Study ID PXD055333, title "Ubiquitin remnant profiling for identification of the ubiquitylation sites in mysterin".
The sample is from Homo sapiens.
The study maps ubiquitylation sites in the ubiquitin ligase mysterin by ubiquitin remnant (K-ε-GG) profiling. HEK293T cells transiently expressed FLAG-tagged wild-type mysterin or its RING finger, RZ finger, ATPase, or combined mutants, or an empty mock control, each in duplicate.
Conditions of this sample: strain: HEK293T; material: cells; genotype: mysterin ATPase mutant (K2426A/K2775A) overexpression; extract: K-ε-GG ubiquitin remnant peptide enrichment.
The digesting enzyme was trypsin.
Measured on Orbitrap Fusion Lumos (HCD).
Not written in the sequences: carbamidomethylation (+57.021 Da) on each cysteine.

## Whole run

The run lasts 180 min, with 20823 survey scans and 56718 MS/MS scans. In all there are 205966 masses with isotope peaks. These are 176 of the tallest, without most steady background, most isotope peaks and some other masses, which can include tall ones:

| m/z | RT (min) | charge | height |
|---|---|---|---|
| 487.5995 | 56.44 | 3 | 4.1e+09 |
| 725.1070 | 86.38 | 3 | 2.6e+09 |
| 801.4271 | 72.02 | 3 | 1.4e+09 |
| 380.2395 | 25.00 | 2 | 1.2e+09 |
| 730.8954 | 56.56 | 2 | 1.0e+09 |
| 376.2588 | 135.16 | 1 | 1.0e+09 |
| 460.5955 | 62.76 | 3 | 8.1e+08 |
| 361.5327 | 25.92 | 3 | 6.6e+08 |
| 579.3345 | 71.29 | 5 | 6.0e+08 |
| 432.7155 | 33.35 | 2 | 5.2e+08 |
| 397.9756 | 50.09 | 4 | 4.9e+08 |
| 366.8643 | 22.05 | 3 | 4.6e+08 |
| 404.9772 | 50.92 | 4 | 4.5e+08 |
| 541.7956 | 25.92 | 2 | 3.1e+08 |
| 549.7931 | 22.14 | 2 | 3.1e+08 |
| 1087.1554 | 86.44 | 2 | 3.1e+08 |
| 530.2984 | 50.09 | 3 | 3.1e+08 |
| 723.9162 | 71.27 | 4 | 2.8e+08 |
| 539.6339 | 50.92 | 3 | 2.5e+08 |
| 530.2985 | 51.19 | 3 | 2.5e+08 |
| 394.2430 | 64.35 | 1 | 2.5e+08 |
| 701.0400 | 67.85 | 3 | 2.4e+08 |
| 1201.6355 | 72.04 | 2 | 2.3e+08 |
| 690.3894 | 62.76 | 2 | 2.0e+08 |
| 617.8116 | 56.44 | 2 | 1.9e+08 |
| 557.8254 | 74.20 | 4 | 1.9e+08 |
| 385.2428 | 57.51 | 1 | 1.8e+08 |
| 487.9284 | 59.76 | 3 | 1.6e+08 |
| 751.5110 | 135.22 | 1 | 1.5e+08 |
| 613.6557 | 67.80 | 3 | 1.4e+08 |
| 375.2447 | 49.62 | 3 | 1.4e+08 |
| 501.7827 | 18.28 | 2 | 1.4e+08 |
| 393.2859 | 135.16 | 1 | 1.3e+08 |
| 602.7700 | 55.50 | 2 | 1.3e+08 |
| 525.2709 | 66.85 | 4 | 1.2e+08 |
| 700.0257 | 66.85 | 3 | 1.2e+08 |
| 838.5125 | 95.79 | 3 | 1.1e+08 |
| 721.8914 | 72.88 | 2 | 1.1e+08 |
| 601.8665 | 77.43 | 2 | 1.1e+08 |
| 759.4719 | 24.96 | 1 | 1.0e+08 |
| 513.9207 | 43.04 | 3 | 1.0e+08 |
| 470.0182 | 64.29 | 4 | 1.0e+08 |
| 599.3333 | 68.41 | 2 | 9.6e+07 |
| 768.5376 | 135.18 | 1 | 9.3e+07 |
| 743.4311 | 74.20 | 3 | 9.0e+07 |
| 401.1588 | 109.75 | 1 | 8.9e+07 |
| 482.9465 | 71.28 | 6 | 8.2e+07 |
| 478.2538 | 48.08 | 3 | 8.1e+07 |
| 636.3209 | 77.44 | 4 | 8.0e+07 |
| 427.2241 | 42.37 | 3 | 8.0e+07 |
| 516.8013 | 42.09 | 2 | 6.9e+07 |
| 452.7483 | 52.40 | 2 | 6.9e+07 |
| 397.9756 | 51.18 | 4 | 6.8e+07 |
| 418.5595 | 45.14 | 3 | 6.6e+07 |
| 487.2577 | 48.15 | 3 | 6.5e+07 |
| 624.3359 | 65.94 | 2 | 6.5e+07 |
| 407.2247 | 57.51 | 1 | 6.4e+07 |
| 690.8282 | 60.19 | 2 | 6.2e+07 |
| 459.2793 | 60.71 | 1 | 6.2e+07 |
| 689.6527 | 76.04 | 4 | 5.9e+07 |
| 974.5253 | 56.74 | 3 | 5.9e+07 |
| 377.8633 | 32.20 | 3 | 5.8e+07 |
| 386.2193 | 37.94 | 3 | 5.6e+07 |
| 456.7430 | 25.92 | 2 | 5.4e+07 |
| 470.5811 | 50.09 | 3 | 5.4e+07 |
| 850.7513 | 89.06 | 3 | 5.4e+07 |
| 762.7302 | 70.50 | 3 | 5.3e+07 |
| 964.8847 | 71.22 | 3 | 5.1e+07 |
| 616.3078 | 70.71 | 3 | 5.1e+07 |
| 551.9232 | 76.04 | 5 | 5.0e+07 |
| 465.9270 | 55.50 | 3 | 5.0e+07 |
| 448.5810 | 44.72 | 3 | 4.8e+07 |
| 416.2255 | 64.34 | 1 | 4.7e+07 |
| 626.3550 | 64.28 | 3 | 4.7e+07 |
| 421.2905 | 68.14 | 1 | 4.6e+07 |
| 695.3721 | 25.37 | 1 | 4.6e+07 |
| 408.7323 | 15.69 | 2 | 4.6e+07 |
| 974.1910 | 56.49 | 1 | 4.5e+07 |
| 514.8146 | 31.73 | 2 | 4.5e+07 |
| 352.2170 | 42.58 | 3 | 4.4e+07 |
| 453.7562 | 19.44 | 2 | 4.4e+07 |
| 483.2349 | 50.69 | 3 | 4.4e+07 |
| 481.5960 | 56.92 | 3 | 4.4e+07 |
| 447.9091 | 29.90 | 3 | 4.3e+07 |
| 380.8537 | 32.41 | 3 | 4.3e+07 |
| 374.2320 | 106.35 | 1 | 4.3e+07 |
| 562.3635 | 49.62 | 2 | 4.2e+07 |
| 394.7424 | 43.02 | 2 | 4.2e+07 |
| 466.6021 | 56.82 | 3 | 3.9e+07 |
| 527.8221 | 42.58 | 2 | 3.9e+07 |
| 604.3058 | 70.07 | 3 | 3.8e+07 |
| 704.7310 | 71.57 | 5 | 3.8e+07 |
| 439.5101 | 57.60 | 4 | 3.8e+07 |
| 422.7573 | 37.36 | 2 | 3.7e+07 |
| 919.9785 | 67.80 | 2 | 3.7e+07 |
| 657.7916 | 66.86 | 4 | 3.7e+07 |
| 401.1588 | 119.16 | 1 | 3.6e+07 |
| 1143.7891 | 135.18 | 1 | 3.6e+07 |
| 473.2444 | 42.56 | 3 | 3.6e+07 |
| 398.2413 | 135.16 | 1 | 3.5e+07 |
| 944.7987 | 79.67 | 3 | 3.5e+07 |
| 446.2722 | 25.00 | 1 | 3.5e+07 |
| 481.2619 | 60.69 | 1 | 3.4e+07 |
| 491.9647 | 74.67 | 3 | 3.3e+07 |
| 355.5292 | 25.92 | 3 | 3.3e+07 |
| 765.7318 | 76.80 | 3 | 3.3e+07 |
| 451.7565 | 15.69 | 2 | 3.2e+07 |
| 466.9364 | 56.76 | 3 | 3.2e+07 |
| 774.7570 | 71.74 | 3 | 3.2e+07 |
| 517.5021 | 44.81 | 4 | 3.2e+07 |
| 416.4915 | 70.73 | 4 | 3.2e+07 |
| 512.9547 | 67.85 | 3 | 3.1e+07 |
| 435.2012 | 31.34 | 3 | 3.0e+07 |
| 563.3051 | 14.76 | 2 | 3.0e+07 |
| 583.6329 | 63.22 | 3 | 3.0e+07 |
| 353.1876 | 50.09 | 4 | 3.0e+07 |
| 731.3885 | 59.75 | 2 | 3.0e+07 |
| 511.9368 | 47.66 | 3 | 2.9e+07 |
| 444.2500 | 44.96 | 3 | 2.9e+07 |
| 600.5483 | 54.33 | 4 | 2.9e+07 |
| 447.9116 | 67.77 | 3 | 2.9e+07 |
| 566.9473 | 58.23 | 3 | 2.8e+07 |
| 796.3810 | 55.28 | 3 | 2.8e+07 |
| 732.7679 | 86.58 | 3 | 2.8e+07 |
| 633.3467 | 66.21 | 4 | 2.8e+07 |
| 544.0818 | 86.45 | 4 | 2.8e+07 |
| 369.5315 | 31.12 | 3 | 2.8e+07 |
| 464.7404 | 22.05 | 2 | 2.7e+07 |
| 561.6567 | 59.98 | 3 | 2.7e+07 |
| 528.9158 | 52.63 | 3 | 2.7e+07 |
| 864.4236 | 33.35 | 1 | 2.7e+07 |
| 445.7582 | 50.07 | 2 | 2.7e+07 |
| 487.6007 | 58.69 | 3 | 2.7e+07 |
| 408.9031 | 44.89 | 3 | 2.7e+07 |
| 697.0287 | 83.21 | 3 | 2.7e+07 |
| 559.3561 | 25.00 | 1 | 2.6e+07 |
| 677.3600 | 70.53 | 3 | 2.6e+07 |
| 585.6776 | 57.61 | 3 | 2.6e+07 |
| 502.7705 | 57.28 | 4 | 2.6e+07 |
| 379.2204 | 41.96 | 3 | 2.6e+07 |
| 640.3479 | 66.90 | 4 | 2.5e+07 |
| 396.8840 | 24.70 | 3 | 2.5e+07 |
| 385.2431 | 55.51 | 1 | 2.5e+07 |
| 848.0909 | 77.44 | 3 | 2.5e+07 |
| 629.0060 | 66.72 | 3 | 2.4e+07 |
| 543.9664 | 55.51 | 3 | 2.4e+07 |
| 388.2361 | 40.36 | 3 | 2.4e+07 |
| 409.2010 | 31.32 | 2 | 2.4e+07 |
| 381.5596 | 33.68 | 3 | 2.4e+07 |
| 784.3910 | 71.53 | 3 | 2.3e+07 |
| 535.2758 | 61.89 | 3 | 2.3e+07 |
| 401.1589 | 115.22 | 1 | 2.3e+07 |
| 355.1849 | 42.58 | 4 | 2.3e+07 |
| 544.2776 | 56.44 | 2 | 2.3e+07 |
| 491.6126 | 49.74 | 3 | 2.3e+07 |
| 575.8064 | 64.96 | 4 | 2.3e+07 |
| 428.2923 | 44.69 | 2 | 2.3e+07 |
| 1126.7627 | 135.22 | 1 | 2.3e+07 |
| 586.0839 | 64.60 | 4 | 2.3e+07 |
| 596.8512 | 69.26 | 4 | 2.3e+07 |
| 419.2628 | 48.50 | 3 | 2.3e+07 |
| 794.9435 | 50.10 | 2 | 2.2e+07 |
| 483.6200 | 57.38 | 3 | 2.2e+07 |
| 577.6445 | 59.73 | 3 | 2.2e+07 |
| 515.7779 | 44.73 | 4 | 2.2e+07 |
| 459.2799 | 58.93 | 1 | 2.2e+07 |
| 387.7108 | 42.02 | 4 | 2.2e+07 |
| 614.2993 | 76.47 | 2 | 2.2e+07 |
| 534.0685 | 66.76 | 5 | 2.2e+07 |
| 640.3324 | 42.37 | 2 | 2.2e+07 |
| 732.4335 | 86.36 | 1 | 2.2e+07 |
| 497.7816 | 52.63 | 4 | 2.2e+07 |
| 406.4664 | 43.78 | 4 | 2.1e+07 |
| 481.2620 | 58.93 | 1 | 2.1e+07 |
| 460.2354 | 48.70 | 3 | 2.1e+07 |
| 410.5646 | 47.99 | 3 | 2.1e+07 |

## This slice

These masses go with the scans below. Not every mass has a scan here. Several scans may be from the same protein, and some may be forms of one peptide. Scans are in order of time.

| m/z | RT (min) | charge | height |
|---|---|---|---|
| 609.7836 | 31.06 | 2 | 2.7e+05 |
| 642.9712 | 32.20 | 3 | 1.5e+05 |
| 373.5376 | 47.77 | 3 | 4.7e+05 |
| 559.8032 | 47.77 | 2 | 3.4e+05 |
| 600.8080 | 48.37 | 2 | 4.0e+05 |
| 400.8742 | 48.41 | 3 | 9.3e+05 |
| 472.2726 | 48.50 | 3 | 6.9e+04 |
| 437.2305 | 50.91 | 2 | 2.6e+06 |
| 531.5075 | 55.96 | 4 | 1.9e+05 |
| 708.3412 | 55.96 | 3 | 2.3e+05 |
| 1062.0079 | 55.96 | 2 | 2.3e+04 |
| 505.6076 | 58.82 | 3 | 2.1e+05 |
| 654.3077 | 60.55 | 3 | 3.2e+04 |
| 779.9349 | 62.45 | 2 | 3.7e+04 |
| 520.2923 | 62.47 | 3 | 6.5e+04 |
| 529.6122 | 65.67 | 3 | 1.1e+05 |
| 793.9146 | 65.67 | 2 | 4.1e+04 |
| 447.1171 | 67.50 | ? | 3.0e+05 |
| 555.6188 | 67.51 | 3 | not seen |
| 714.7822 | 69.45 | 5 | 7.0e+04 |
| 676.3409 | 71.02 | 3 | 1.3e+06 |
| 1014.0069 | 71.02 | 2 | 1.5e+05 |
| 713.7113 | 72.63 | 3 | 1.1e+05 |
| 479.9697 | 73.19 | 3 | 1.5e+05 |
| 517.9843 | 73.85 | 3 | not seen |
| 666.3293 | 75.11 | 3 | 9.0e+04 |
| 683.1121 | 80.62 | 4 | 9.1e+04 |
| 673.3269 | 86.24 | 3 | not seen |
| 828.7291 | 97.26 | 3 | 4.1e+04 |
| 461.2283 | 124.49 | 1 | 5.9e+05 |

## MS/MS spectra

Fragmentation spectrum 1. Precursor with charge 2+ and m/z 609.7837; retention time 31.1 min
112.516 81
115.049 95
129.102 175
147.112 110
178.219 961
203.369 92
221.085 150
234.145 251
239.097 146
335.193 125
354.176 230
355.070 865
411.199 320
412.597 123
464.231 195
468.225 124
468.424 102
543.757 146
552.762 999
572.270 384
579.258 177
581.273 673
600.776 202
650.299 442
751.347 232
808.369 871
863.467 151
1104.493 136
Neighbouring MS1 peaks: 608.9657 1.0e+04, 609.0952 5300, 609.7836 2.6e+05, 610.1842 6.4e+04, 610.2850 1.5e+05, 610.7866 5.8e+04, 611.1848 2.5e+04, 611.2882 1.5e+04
Labelled peaks: y1 = 147.112, y2 = 234.145, y3 = 335.193, y4 = 464.231, y5 = 579.258, y6 = 650.299, y7 = 751.347, y8 = 808.369, b3 = 411.199, b4 = 468.225, y1-H2O = 129.102, prec-H2O²⁺ = 600.776
Candidates, best first:
1) (-17.03)-QGK(+114.04)GTADETSK, probability 99%
Protein: AP-2 complex subunit mu (AP2M1, Q96CW1)

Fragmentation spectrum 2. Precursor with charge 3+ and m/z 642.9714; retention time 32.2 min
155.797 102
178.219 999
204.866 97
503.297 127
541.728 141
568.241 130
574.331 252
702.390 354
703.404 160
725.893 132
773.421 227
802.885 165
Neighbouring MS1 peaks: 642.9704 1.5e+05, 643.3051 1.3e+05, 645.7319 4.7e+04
Labelled peaks: y4 = 503.297, y5 = 574.331, y7 = 702.390, y8 = 773.421
Candidates, best first:
1) EGTGSTATSSSSTAGAAGK(+114.04)GK, probability 55%
Protein: Eukaryotic translation initiation factor 3 subunit H (EIF3H, O15372), if the peptide is right

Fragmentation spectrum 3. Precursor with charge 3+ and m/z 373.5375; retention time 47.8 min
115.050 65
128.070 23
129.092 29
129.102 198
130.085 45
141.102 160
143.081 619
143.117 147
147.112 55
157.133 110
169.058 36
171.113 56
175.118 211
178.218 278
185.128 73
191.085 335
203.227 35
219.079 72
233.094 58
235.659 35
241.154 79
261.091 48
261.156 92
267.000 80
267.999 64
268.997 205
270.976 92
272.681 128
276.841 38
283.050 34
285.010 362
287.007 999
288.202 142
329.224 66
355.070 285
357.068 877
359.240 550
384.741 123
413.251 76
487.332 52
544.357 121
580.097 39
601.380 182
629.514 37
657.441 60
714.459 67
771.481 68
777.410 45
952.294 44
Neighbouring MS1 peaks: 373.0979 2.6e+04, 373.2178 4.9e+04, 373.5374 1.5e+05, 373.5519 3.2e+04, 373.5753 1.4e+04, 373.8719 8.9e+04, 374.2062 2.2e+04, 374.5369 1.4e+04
Labelled peaks: y1 = 175.118, y2 = 288.202, y3 = 359.240, y4 = 601.380, y5 = 714.459, y6 = 771.481, b2 = 219.079, a2 = 191.085, internal GLK(+114.04) = 413.251
Candidates, best first:
1) SMEGLK(+114.04)ALR, probability 99%
Protein: Proteasome assembly chaperone 3 (PSMG3, Q9BT73)

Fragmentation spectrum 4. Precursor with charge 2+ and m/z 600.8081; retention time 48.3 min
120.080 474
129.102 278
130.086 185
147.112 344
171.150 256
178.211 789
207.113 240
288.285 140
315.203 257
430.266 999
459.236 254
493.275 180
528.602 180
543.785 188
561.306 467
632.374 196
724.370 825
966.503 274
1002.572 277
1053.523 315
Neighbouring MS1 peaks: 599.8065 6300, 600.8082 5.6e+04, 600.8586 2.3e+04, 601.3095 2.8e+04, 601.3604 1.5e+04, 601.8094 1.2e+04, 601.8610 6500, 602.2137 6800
Labelled peaks: y1 = 147.112, y4 = 430.266, y5 = 561.306, y6 = 724.370, y7 = 966.503, y1-H2O = 129.102, y1-NH3 = 130.086, y3-H2O = 315.203, b3-H2O = 459.236, a2 = 207.113, F immonium = 120.080
Candidates, best first:
1) FSK(+114.04)YMPSVK, probability 99%
Protein: ATP-dependent RNA helicase DDX39A (DDX39A, O00148)

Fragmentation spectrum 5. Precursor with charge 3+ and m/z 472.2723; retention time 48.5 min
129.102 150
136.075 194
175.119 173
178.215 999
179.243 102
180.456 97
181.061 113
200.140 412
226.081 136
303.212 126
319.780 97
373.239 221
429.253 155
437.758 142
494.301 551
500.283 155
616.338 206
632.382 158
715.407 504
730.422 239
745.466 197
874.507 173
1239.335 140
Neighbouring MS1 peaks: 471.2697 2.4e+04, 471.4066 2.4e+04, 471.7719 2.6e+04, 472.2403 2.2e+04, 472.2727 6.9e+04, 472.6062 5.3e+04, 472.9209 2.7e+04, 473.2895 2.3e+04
Labelled peaks: y1 = 175.119, y2 = 303.212, y4 = 632.382, y5 = 745.466, y5²⁺ = 373.239, y6 = 874.507, y6²⁺ = 437.758, y7²⁺ = 494.301, b2-H2O = 226.081
Candidates, best first:
1) ENALLELSK(+114.04)KR, probability 95%
2) ENALLELSKK(+114.04)R, probability 5%
Too few site-determining ions to place the modification firmly.
Protein: CCR4-NOT transcription complex subunit 9 (CNOT9, Q92600)

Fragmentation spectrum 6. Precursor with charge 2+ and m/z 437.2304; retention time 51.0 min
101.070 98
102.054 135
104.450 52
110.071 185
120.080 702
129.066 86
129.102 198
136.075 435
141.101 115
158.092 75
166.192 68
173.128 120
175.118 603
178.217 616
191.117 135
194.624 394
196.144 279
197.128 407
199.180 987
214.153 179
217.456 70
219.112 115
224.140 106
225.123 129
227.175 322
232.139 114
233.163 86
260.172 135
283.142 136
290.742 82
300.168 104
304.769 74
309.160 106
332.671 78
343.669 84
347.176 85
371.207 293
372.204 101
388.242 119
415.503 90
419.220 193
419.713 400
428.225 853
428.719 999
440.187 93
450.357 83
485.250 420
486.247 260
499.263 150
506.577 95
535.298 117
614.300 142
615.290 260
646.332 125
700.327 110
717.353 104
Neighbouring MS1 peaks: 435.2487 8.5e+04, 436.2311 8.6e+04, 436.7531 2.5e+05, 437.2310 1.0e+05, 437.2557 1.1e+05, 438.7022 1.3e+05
Labelled peaks: -
Candidates, best first: not identified

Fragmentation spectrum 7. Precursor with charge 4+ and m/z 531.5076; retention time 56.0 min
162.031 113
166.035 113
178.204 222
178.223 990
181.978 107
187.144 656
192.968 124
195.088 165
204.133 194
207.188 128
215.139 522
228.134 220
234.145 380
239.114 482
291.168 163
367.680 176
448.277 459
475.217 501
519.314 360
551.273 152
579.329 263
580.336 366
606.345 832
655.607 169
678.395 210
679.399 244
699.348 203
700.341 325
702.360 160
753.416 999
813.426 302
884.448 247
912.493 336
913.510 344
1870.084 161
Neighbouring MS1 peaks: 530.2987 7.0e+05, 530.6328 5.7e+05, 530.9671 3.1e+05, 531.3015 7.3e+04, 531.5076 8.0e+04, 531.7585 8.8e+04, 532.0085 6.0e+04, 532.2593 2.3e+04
Labelled peaks: y2 = 234.145, y4 = 448.277, y5 = 519.314, y6 = 606.345, y7 = 753.416, y8 = 884.448, b2 = 215.139, a2 = 187.144
Candidates, best first:
1) LTPHEK(+114.04)QCMMFSATLSK, probability 90%
Protein: ATP-dependent RNA helicase DDX39A (DDX39A, O00148)

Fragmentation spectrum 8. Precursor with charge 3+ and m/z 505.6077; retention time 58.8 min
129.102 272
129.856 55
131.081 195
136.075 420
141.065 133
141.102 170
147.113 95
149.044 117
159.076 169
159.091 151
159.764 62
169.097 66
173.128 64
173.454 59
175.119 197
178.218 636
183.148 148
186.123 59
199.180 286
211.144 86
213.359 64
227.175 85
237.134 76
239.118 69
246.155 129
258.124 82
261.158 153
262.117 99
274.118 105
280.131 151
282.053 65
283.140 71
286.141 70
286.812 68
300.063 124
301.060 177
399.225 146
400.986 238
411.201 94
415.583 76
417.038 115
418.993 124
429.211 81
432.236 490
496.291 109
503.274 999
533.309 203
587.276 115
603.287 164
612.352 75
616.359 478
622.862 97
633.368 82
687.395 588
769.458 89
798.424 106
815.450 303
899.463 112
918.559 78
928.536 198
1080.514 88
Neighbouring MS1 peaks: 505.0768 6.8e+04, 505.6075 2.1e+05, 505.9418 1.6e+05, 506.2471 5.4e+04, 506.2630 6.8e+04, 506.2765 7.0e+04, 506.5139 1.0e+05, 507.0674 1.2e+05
Labelled peaks: y1 = 175.119, y2 = 246.155, y3 = 432.236, y4 = 503.274, y5 = 616.359, y6 = 687.395, y7 = 815.450, y8 = 928.536, b2 = 159.076, b5 = 587.276, b8 = 899.463, y7-NH3 = 798.424, b2-H2O = 141.065, a2 = 131.081, internal AW = 258.124, internal EGK(+114.04)-H2O = 411.201, internal EGK(+114.04) = 429.211, W immonium = 159.091
Candidates, best first:
1) GTEGK(+114.04)IQAIAWAR, probability 99%
Protein: CTP synthase 1 (CTPS1, P17812)

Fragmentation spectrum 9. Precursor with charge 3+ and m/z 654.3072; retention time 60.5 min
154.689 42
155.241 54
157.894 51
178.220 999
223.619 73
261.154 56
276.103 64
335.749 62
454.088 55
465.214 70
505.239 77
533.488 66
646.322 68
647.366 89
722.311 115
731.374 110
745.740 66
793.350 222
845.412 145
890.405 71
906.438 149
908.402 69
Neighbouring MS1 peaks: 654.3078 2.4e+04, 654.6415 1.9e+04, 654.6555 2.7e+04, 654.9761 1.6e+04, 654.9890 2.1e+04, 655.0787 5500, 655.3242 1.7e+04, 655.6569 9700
Labelled peaks: y4 = 465.214, y6 = 722.311, y7 = 793.350, y8 = 906.438, b7 = 908.402, b7-H2O = 890.405
Candidates, best first:
1) K(+114.04)TSDFNTFLAQEGCTK, probability 90%
Protein: Cysteine and histidine-rich domain-containing protein 1 (CHORDC1, Q9UHD1)

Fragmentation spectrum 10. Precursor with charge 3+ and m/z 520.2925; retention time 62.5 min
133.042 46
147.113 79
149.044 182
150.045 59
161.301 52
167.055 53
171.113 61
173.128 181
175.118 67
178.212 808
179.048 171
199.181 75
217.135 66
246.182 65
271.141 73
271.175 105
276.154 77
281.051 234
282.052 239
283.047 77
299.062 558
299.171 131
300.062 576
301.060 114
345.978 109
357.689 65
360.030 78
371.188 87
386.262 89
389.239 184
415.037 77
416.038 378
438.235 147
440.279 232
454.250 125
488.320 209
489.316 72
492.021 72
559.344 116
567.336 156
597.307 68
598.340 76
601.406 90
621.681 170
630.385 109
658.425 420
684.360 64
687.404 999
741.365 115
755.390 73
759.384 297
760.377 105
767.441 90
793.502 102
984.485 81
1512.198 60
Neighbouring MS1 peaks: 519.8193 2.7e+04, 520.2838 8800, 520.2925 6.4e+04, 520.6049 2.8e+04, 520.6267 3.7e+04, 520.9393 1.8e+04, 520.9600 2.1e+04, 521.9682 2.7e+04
Labelled peaks: y1 = 147.113, y2 = 276.154, y3 = 389.239, y5 = 559.344, y6 = 630.385, y7 = 687.404, b6 = 759.384, y5-H2O²⁺ = 271.175, b4-NH3²⁺ = 271.141, b6-H2O = 741.365, b6-H2O²⁺ = 371.188, internal AIN = 299.171
Candidates, best first:
1) MK(+114.04)AINSLGAGIIEK, probability 99%
Protein: Lysine-specific histone demethylase 2 (KDM1B, Q8NB78)

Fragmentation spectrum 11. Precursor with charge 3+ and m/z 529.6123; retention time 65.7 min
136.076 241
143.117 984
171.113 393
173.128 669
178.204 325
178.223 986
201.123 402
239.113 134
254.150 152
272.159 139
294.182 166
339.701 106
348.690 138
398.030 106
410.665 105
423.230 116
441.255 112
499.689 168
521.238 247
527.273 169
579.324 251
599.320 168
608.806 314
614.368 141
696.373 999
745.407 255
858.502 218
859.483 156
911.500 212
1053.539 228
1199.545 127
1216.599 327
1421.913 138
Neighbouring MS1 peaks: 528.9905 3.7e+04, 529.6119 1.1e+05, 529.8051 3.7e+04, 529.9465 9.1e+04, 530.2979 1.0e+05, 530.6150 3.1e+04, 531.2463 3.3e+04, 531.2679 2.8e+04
Labelled peaks: y2 = 294.182, y3 = 441.255, y5 = 599.320, y6 = 696.373, y6²⁺ = 348.690, y8 = 1053.539, y8²⁺ = 527.273, y9 = 1216.599, y9²⁺ = 608.806, b2 = 171.113, b3 = 272.159, b3-H2O = 254.150, a2 = 143.117, internal VT-CO = 173.128, internal VT = 201.123, internal YDK(+114.04) = 521.238, Y immonium = 136.076
Candidates, best first:
1) AVTVYDK(+114.04)PASFFK, probability 99%
Protein: Chitobiosyldiphosphodolichol beta-mannosyltransferase (ALG1, Q9BT22) (or a close relative)

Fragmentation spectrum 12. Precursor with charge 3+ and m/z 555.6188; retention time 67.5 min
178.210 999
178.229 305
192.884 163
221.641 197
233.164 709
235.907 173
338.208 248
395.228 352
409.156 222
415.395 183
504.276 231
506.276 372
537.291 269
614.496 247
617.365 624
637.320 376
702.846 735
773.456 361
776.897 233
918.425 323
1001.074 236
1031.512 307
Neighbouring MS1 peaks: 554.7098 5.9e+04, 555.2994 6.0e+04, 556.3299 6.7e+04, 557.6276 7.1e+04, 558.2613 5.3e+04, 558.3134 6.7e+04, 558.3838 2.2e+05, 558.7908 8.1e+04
Labelled peaks: y4 = 506.276, y8 = 918.425, y9 = 1031.512, y10²⁺ = 637.320, y11²⁺ = 702.846, a2 = 233.164
Candidates, best first:
1) LFMK(+114.04)LGSMHSPFR, probability 90%
Protein: Chitobiosyldiphosphodolichol beta-mannosyltransferase (ALG1, Q9BT22)

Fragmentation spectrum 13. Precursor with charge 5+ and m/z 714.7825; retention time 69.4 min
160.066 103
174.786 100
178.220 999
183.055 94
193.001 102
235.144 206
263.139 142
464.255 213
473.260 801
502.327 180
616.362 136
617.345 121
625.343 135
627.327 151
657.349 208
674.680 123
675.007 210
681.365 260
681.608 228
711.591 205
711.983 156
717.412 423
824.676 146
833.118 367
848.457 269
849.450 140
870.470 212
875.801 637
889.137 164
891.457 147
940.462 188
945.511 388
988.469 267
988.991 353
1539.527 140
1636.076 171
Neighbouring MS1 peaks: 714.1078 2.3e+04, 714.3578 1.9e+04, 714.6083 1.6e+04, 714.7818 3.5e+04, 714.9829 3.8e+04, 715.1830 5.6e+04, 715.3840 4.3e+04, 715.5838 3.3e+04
Labelled peaks: y4 = 502.327, y5 = 616.362, y6 = 717.412, y7 = 848.457, y8 = 945.511, y8²⁺ = 473.260, b22³⁺ = 875.801, y8-H2O²⁺ = 464.255
Candidates, best first:
1) FQEHIIQAPKPVEAIK(+114.04)RPSPDEPMTNLELK, probability 30%
2) FQEHIIQAPK(+114.04)PVEAIKRPSPDEPMTNLELK, probability 30%
Too few site-determining ions to place the modification firmly.
Protein: Cysteine and histidine-rich domain-containing protein 1 (CHORDC1, Q9UHD1), if the peptide is right

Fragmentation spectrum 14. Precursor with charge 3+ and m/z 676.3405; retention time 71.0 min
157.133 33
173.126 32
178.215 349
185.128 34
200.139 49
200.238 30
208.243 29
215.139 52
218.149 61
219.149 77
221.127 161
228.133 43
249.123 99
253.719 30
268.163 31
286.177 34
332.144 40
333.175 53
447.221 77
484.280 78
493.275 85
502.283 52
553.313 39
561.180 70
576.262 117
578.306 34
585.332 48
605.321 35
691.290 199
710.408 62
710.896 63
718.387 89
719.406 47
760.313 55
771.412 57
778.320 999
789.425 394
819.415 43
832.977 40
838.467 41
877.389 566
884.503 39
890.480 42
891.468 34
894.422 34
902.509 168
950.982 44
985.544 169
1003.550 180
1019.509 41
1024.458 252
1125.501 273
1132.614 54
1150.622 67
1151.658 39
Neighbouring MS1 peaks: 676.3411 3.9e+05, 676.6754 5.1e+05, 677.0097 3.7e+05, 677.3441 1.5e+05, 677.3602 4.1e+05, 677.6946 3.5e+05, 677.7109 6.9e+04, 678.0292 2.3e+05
Labelled peaks: y2 = 218.149, y3 = 333.175, y4 = 447.221, y5 = 576.262, y6 = 691.290, y7 = 778.320, y8 = 877.389, y9 = 1024.458, y10 = 1125.501, b6 = 718.387, b7 = 789.425, b8 = 902.509, b9 = 1003.550, b9²⁺ = 502.283, b10 = 1150.622, y2-H2O = 200.139, y7-H2O = 760.313, b7-H2O = 771.412, b8-H2O = 884.503, b9-H2O = 985.544, b9-H2O²⁺ = 493.275, b10-H2O = 1132.614, internal LA-CO = 157.133, internal LA = 185.128, internal IT = 215.139, internal TF-CO = 221.127, internal TF = 249.123, internal AIT-H2O = 268.163, internal AIT = 286.177
Candidates, best first:
1) FGTK(+114.04)GLAITFVSDENDAK, probability 99%
Protein: ATP-dependent RNA helicase DDX39A (DDX39A, O00148) (or a close relative)

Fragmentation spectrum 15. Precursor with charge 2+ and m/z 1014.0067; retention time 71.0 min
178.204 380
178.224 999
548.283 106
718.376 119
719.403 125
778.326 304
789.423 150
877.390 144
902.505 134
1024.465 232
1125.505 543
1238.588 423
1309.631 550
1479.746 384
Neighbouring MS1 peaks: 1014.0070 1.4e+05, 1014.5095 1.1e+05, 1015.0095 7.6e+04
The same neutral mass as scan 14, in a different charge state and at about the same time. Recurring here: scan 14's b6, b7, b8, y7, y8, y9 and y10.
Labelled peaks: y7 = 778.326, y8 = 877.390, y9 = 1024.465, y10 = 1125.505, y11 = 1238.588, y12 = 1309.631, y14 = 1479.746, b4 = 548.283, b6 = 718.376, b7 = 789.423, b8 = 902.505
Candidates, best first:
1) FGTK(+114.04)GLAITFVSDENDAK, probability 90%
Protein: ATP-dependent RNA helicase DDX39A (DDX39A, O00148) (or a close relative)

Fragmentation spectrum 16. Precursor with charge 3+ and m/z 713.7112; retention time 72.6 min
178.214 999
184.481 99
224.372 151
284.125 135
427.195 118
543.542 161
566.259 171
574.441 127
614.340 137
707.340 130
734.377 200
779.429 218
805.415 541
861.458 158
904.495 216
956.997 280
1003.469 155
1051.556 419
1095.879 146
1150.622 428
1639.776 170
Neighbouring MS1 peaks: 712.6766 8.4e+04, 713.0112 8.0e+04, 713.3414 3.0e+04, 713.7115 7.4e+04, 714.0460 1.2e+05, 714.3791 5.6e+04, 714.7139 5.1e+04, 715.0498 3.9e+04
Labelled peaks: y5 = 734.377, y6 = 805.415, y7 = 904.495, y8 = 1051.556, y9 = 1150.622, y13²⁺ = 779.429, internal PAD = 284.125, internal PADAPN = 566.259
Candidates, best first:
1) LNPADAPNPVVFVATK(+114.04)DTR, probability 90%
Protein: Metastasis-associated protein MTA2 (MTA2, O94776)

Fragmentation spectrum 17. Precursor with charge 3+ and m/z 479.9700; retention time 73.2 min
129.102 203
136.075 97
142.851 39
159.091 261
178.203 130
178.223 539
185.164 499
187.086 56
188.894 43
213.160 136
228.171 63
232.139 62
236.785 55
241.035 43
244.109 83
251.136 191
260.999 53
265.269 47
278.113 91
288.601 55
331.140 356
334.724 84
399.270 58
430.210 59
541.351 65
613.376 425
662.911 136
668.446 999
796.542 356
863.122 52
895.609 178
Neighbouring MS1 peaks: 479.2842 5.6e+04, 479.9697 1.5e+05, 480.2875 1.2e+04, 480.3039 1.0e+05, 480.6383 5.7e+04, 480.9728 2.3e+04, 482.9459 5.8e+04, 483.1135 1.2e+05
Labelled peaks: y2 = 232.139, y6 = 668.446, y6²⁺ = 334.724, y7 = 796.542, y8 = 895.609, y9²⁺ = 541.351, y11²⁺ = 613.376, y12²⁺ = 662.911, b2 = 213.160, a2 = 185.164, internal VK = 228.171, internal GW = 244.109, internal SGW = 331.140, internal VSGW = 430.210, W immonium = 159.091
Candidates, best first:
1) LVSGWVKPIIIGR, probability 99%
Protein: Isocitrate dehydrogenase [NADP] cytoplasmic (IDH1, O75874)

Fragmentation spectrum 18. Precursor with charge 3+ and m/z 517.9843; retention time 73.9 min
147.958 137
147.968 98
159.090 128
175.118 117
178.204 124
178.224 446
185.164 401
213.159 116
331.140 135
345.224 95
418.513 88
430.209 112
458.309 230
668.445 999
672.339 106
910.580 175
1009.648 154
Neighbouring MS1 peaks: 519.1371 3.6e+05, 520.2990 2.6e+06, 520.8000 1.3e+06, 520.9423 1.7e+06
Relative to scan 17, the neutral mass is about 114.04 Da heavier. Shared peaks include that scan's b2 and y6. Moved by the same mass: that scan's y7 to 910.580, y8 to 1009.648.
Labelled peaks: y1 = 175.118, y3 = 345.224, y4 = 458.309, y6 = 668.445, y7 = 910.580, y8 = 1009.648, b2 = 213.159, a2 = 185.164, internal SGW = 331.140, internal VSGW = 430.209, W immonium = 159.090
Candidates, best first:
1) LVSGWVK(+114.04)PIIIGR, probability 99%
Protein: Isocitrate dehydrogenase [NADP] cytoplasmic (IDH1, O75874)

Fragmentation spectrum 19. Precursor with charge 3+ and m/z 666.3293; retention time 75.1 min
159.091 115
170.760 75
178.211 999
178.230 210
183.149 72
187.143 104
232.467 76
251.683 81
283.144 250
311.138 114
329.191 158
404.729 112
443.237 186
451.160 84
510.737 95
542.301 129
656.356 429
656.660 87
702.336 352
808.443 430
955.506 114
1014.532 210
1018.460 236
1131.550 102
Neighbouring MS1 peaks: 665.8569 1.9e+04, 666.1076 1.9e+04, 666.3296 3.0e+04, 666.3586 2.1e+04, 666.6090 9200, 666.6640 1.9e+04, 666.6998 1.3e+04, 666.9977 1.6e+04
Labelled peaks: y3 = 329.191, y4 = 443.237, y5 = 542.301, y6 = 702.336, y9 = 1018.460, y10 = 1131.550, b2 = 311.138, a2 = 283.144
Candidates, best first:
1) YFVK(+114.04)DVLGCVCVNPGR, probability 90%
Protein: DNA polymerase alpha subunit B (POLA2, Q14181)

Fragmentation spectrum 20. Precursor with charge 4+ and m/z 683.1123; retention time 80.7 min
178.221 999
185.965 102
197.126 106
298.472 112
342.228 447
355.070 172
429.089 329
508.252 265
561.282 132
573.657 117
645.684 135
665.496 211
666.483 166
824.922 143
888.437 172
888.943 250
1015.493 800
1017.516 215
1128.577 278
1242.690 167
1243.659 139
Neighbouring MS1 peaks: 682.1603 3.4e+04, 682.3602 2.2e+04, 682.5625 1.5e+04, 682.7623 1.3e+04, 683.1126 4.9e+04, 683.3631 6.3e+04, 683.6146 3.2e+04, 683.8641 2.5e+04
Labelled peaks: y4 = 561.282, y7 = 1015.493, y7²⁺ = 508.252, y8 = 1128.577, y14²⁺ = 888.437, y14²⁺ M+1 = 888.943
Candidates, best first:
1) GLINTGVLSVGADQYLLPK(+114.04)DYHNK, probability 60%
Protein: Lysine-specific histone demethylase 2 (KDM1B, Q8NB78), if the peptide is right

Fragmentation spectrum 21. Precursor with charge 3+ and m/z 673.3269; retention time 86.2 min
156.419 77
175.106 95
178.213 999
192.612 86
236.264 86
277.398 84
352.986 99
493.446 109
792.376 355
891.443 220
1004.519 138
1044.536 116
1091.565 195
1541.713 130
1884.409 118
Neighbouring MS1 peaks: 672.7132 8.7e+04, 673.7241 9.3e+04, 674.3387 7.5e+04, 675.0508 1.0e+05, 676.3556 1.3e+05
Labelled peaks: y6 = 792.376, y7 = 891.443, y8 = 1004.519, y9 = 1091.565, a2 = 175.106
Candidates, best first:
1) TTDFSDFLSIVGCTK(+114.04)GR, probability 90%
Protein: Cysteine and histidine-rich domain-containing protein 1 (CHORDC1, Q9UHD1)

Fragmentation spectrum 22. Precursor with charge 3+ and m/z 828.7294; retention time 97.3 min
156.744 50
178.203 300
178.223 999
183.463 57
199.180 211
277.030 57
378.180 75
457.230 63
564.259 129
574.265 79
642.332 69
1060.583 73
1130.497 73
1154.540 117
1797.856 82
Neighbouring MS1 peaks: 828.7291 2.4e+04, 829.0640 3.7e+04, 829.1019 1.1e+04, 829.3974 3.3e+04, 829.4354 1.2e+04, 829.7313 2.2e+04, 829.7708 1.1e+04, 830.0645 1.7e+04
Labelled peaks: y3 = 378.180, y4 = 564.259, y10 = 1154.540, y15 = 1797.856, b4 = 457.230, a2 = 199.180
Candidates, best first:
1) LIDDMVAQAMK(+114.04)SEGGFIWACK, probability 90%
Protein: Isocitrate dehydrogenase [NADP] cytoplasmic (IDH1, O75874)

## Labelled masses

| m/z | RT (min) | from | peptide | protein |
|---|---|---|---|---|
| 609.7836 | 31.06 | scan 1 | (-17.03)-QGK(+114.04)GTADETSK | AP2M1 |
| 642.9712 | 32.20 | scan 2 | EGTGSTATSSSSTAGAAGK(+114.04)GK (uncertain) | EIF3H, if the peptide is right |
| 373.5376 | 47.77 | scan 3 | SMEGLK(+114.04)ALR | PSMG3 |
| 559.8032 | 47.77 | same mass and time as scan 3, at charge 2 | SMEGLK(+114.04)ALR | PSMG3 |
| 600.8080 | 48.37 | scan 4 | FSK(+114.04)YMPSVK | DDX39A |
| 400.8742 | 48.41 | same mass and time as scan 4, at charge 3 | FSK(+114.04)YMPSVK | DDX39A |
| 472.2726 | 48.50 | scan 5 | ENALLELSK(+114.04)KR (site uncertain) | CNOT9 |
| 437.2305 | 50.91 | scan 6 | unknown | - |
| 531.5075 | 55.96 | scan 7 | LTPHEK(+114.04)QCMMFSATLSK | DDX39A |
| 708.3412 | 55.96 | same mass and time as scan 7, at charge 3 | LTPHEK(+114.04)QCMMFSATLSK | DDX39A |
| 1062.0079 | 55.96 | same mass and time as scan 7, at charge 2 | LTPHEK(+114.04)QCMMFSATLSK | DDX39A |
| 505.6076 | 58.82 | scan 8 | GTEGK(+114.04)IQAIAWAR | CTPS1 |
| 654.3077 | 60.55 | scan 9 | K(+114.04)TSDFNTFLAQEGCTK | CHORDC1 |
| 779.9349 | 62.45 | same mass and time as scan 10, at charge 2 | MK(+114.04)AINSLGAGIIEK | KDM1B |
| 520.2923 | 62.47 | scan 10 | MK(+114.04)AINSLGAGIIEK | KDM1B |
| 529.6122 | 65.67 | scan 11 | AVTVYDK(+114.04)PASFFK | ALG1 (or a close relative) |
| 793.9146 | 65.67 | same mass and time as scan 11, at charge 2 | AVTVYDK(+114.04)PASFFK | ALG1 (or a close relative) |
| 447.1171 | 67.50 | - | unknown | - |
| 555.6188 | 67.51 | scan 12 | LFMK(+114.04)LGSMHSPFR | ALG1 |
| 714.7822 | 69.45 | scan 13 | FQEHIIQAPKPVEAIK(+114.04)RPSPDEPMTNLELK (only a guess) | CHORDC1, if the peptide is right |
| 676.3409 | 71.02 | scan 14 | FGTK(+114.04)GLAITFVSDENDAK | DDX39A (or a close relative) |
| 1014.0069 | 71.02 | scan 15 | FGTK(+114.04)GLAITFVSDENDAK | DDX39A (or a close relative) |
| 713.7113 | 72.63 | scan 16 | LNPADAPNPVVFVATK(+114.04)DTR | MTA2 |
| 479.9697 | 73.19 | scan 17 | LVSGWVKPIIIGR | IDH1 |
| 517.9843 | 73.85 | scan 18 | LVSGWVK(+114.04)PIIIGR | IDH1 |
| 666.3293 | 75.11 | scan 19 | YFVK(+114.04)DVLGCVCVNPGR | POLA2 |
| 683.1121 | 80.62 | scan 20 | GLINTGVLSVGADQYLLPK(+114.04)DYHNK (uncertain) | KDM1B, if the peptide is right |
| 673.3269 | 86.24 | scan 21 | TTDFSDFLSIVGCTK(+114.04)GR | CHORDC1 |
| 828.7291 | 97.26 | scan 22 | LIDDMVAQAMK(+114.04)SEGGFIWACK | IDH1 |
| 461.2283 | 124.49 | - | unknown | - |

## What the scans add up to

- Scans 4, 7, 14 and 15: 3 peptides of ATP-dependent RNA helicase DDX39A (DDX39A, O00148). These scans cover residues 135-143, 216-232 and 380-397 of its 427 residues. 1 of the peptides could also come from a close relative.
- Scans 9 and 21: 2 peptides of Cysteine and histidine-rich domain-containing protein 1 (CHORDC1, Q9UHD1). These scans cover residues 47-63 and 198-213 of its 332 residues. Scan 13 may belong here too.
- Scans 11 and 12: 2 peptides of Chitobiosyldiphosphodolichol beta-mannosyltransferase (ALG1, Q9BT22). These scans cover residues 211-223 and 233-245 of its 464 residues. 1 of the peptides could also come from a close relative.
- Scans 17, 18 and 22: 2 peptides of Isocitrate dehydrogenase [NADP] cytoplasmic (IDH1, O75874). These scans cover residues 120-132 and 250-270 of its 414 residues.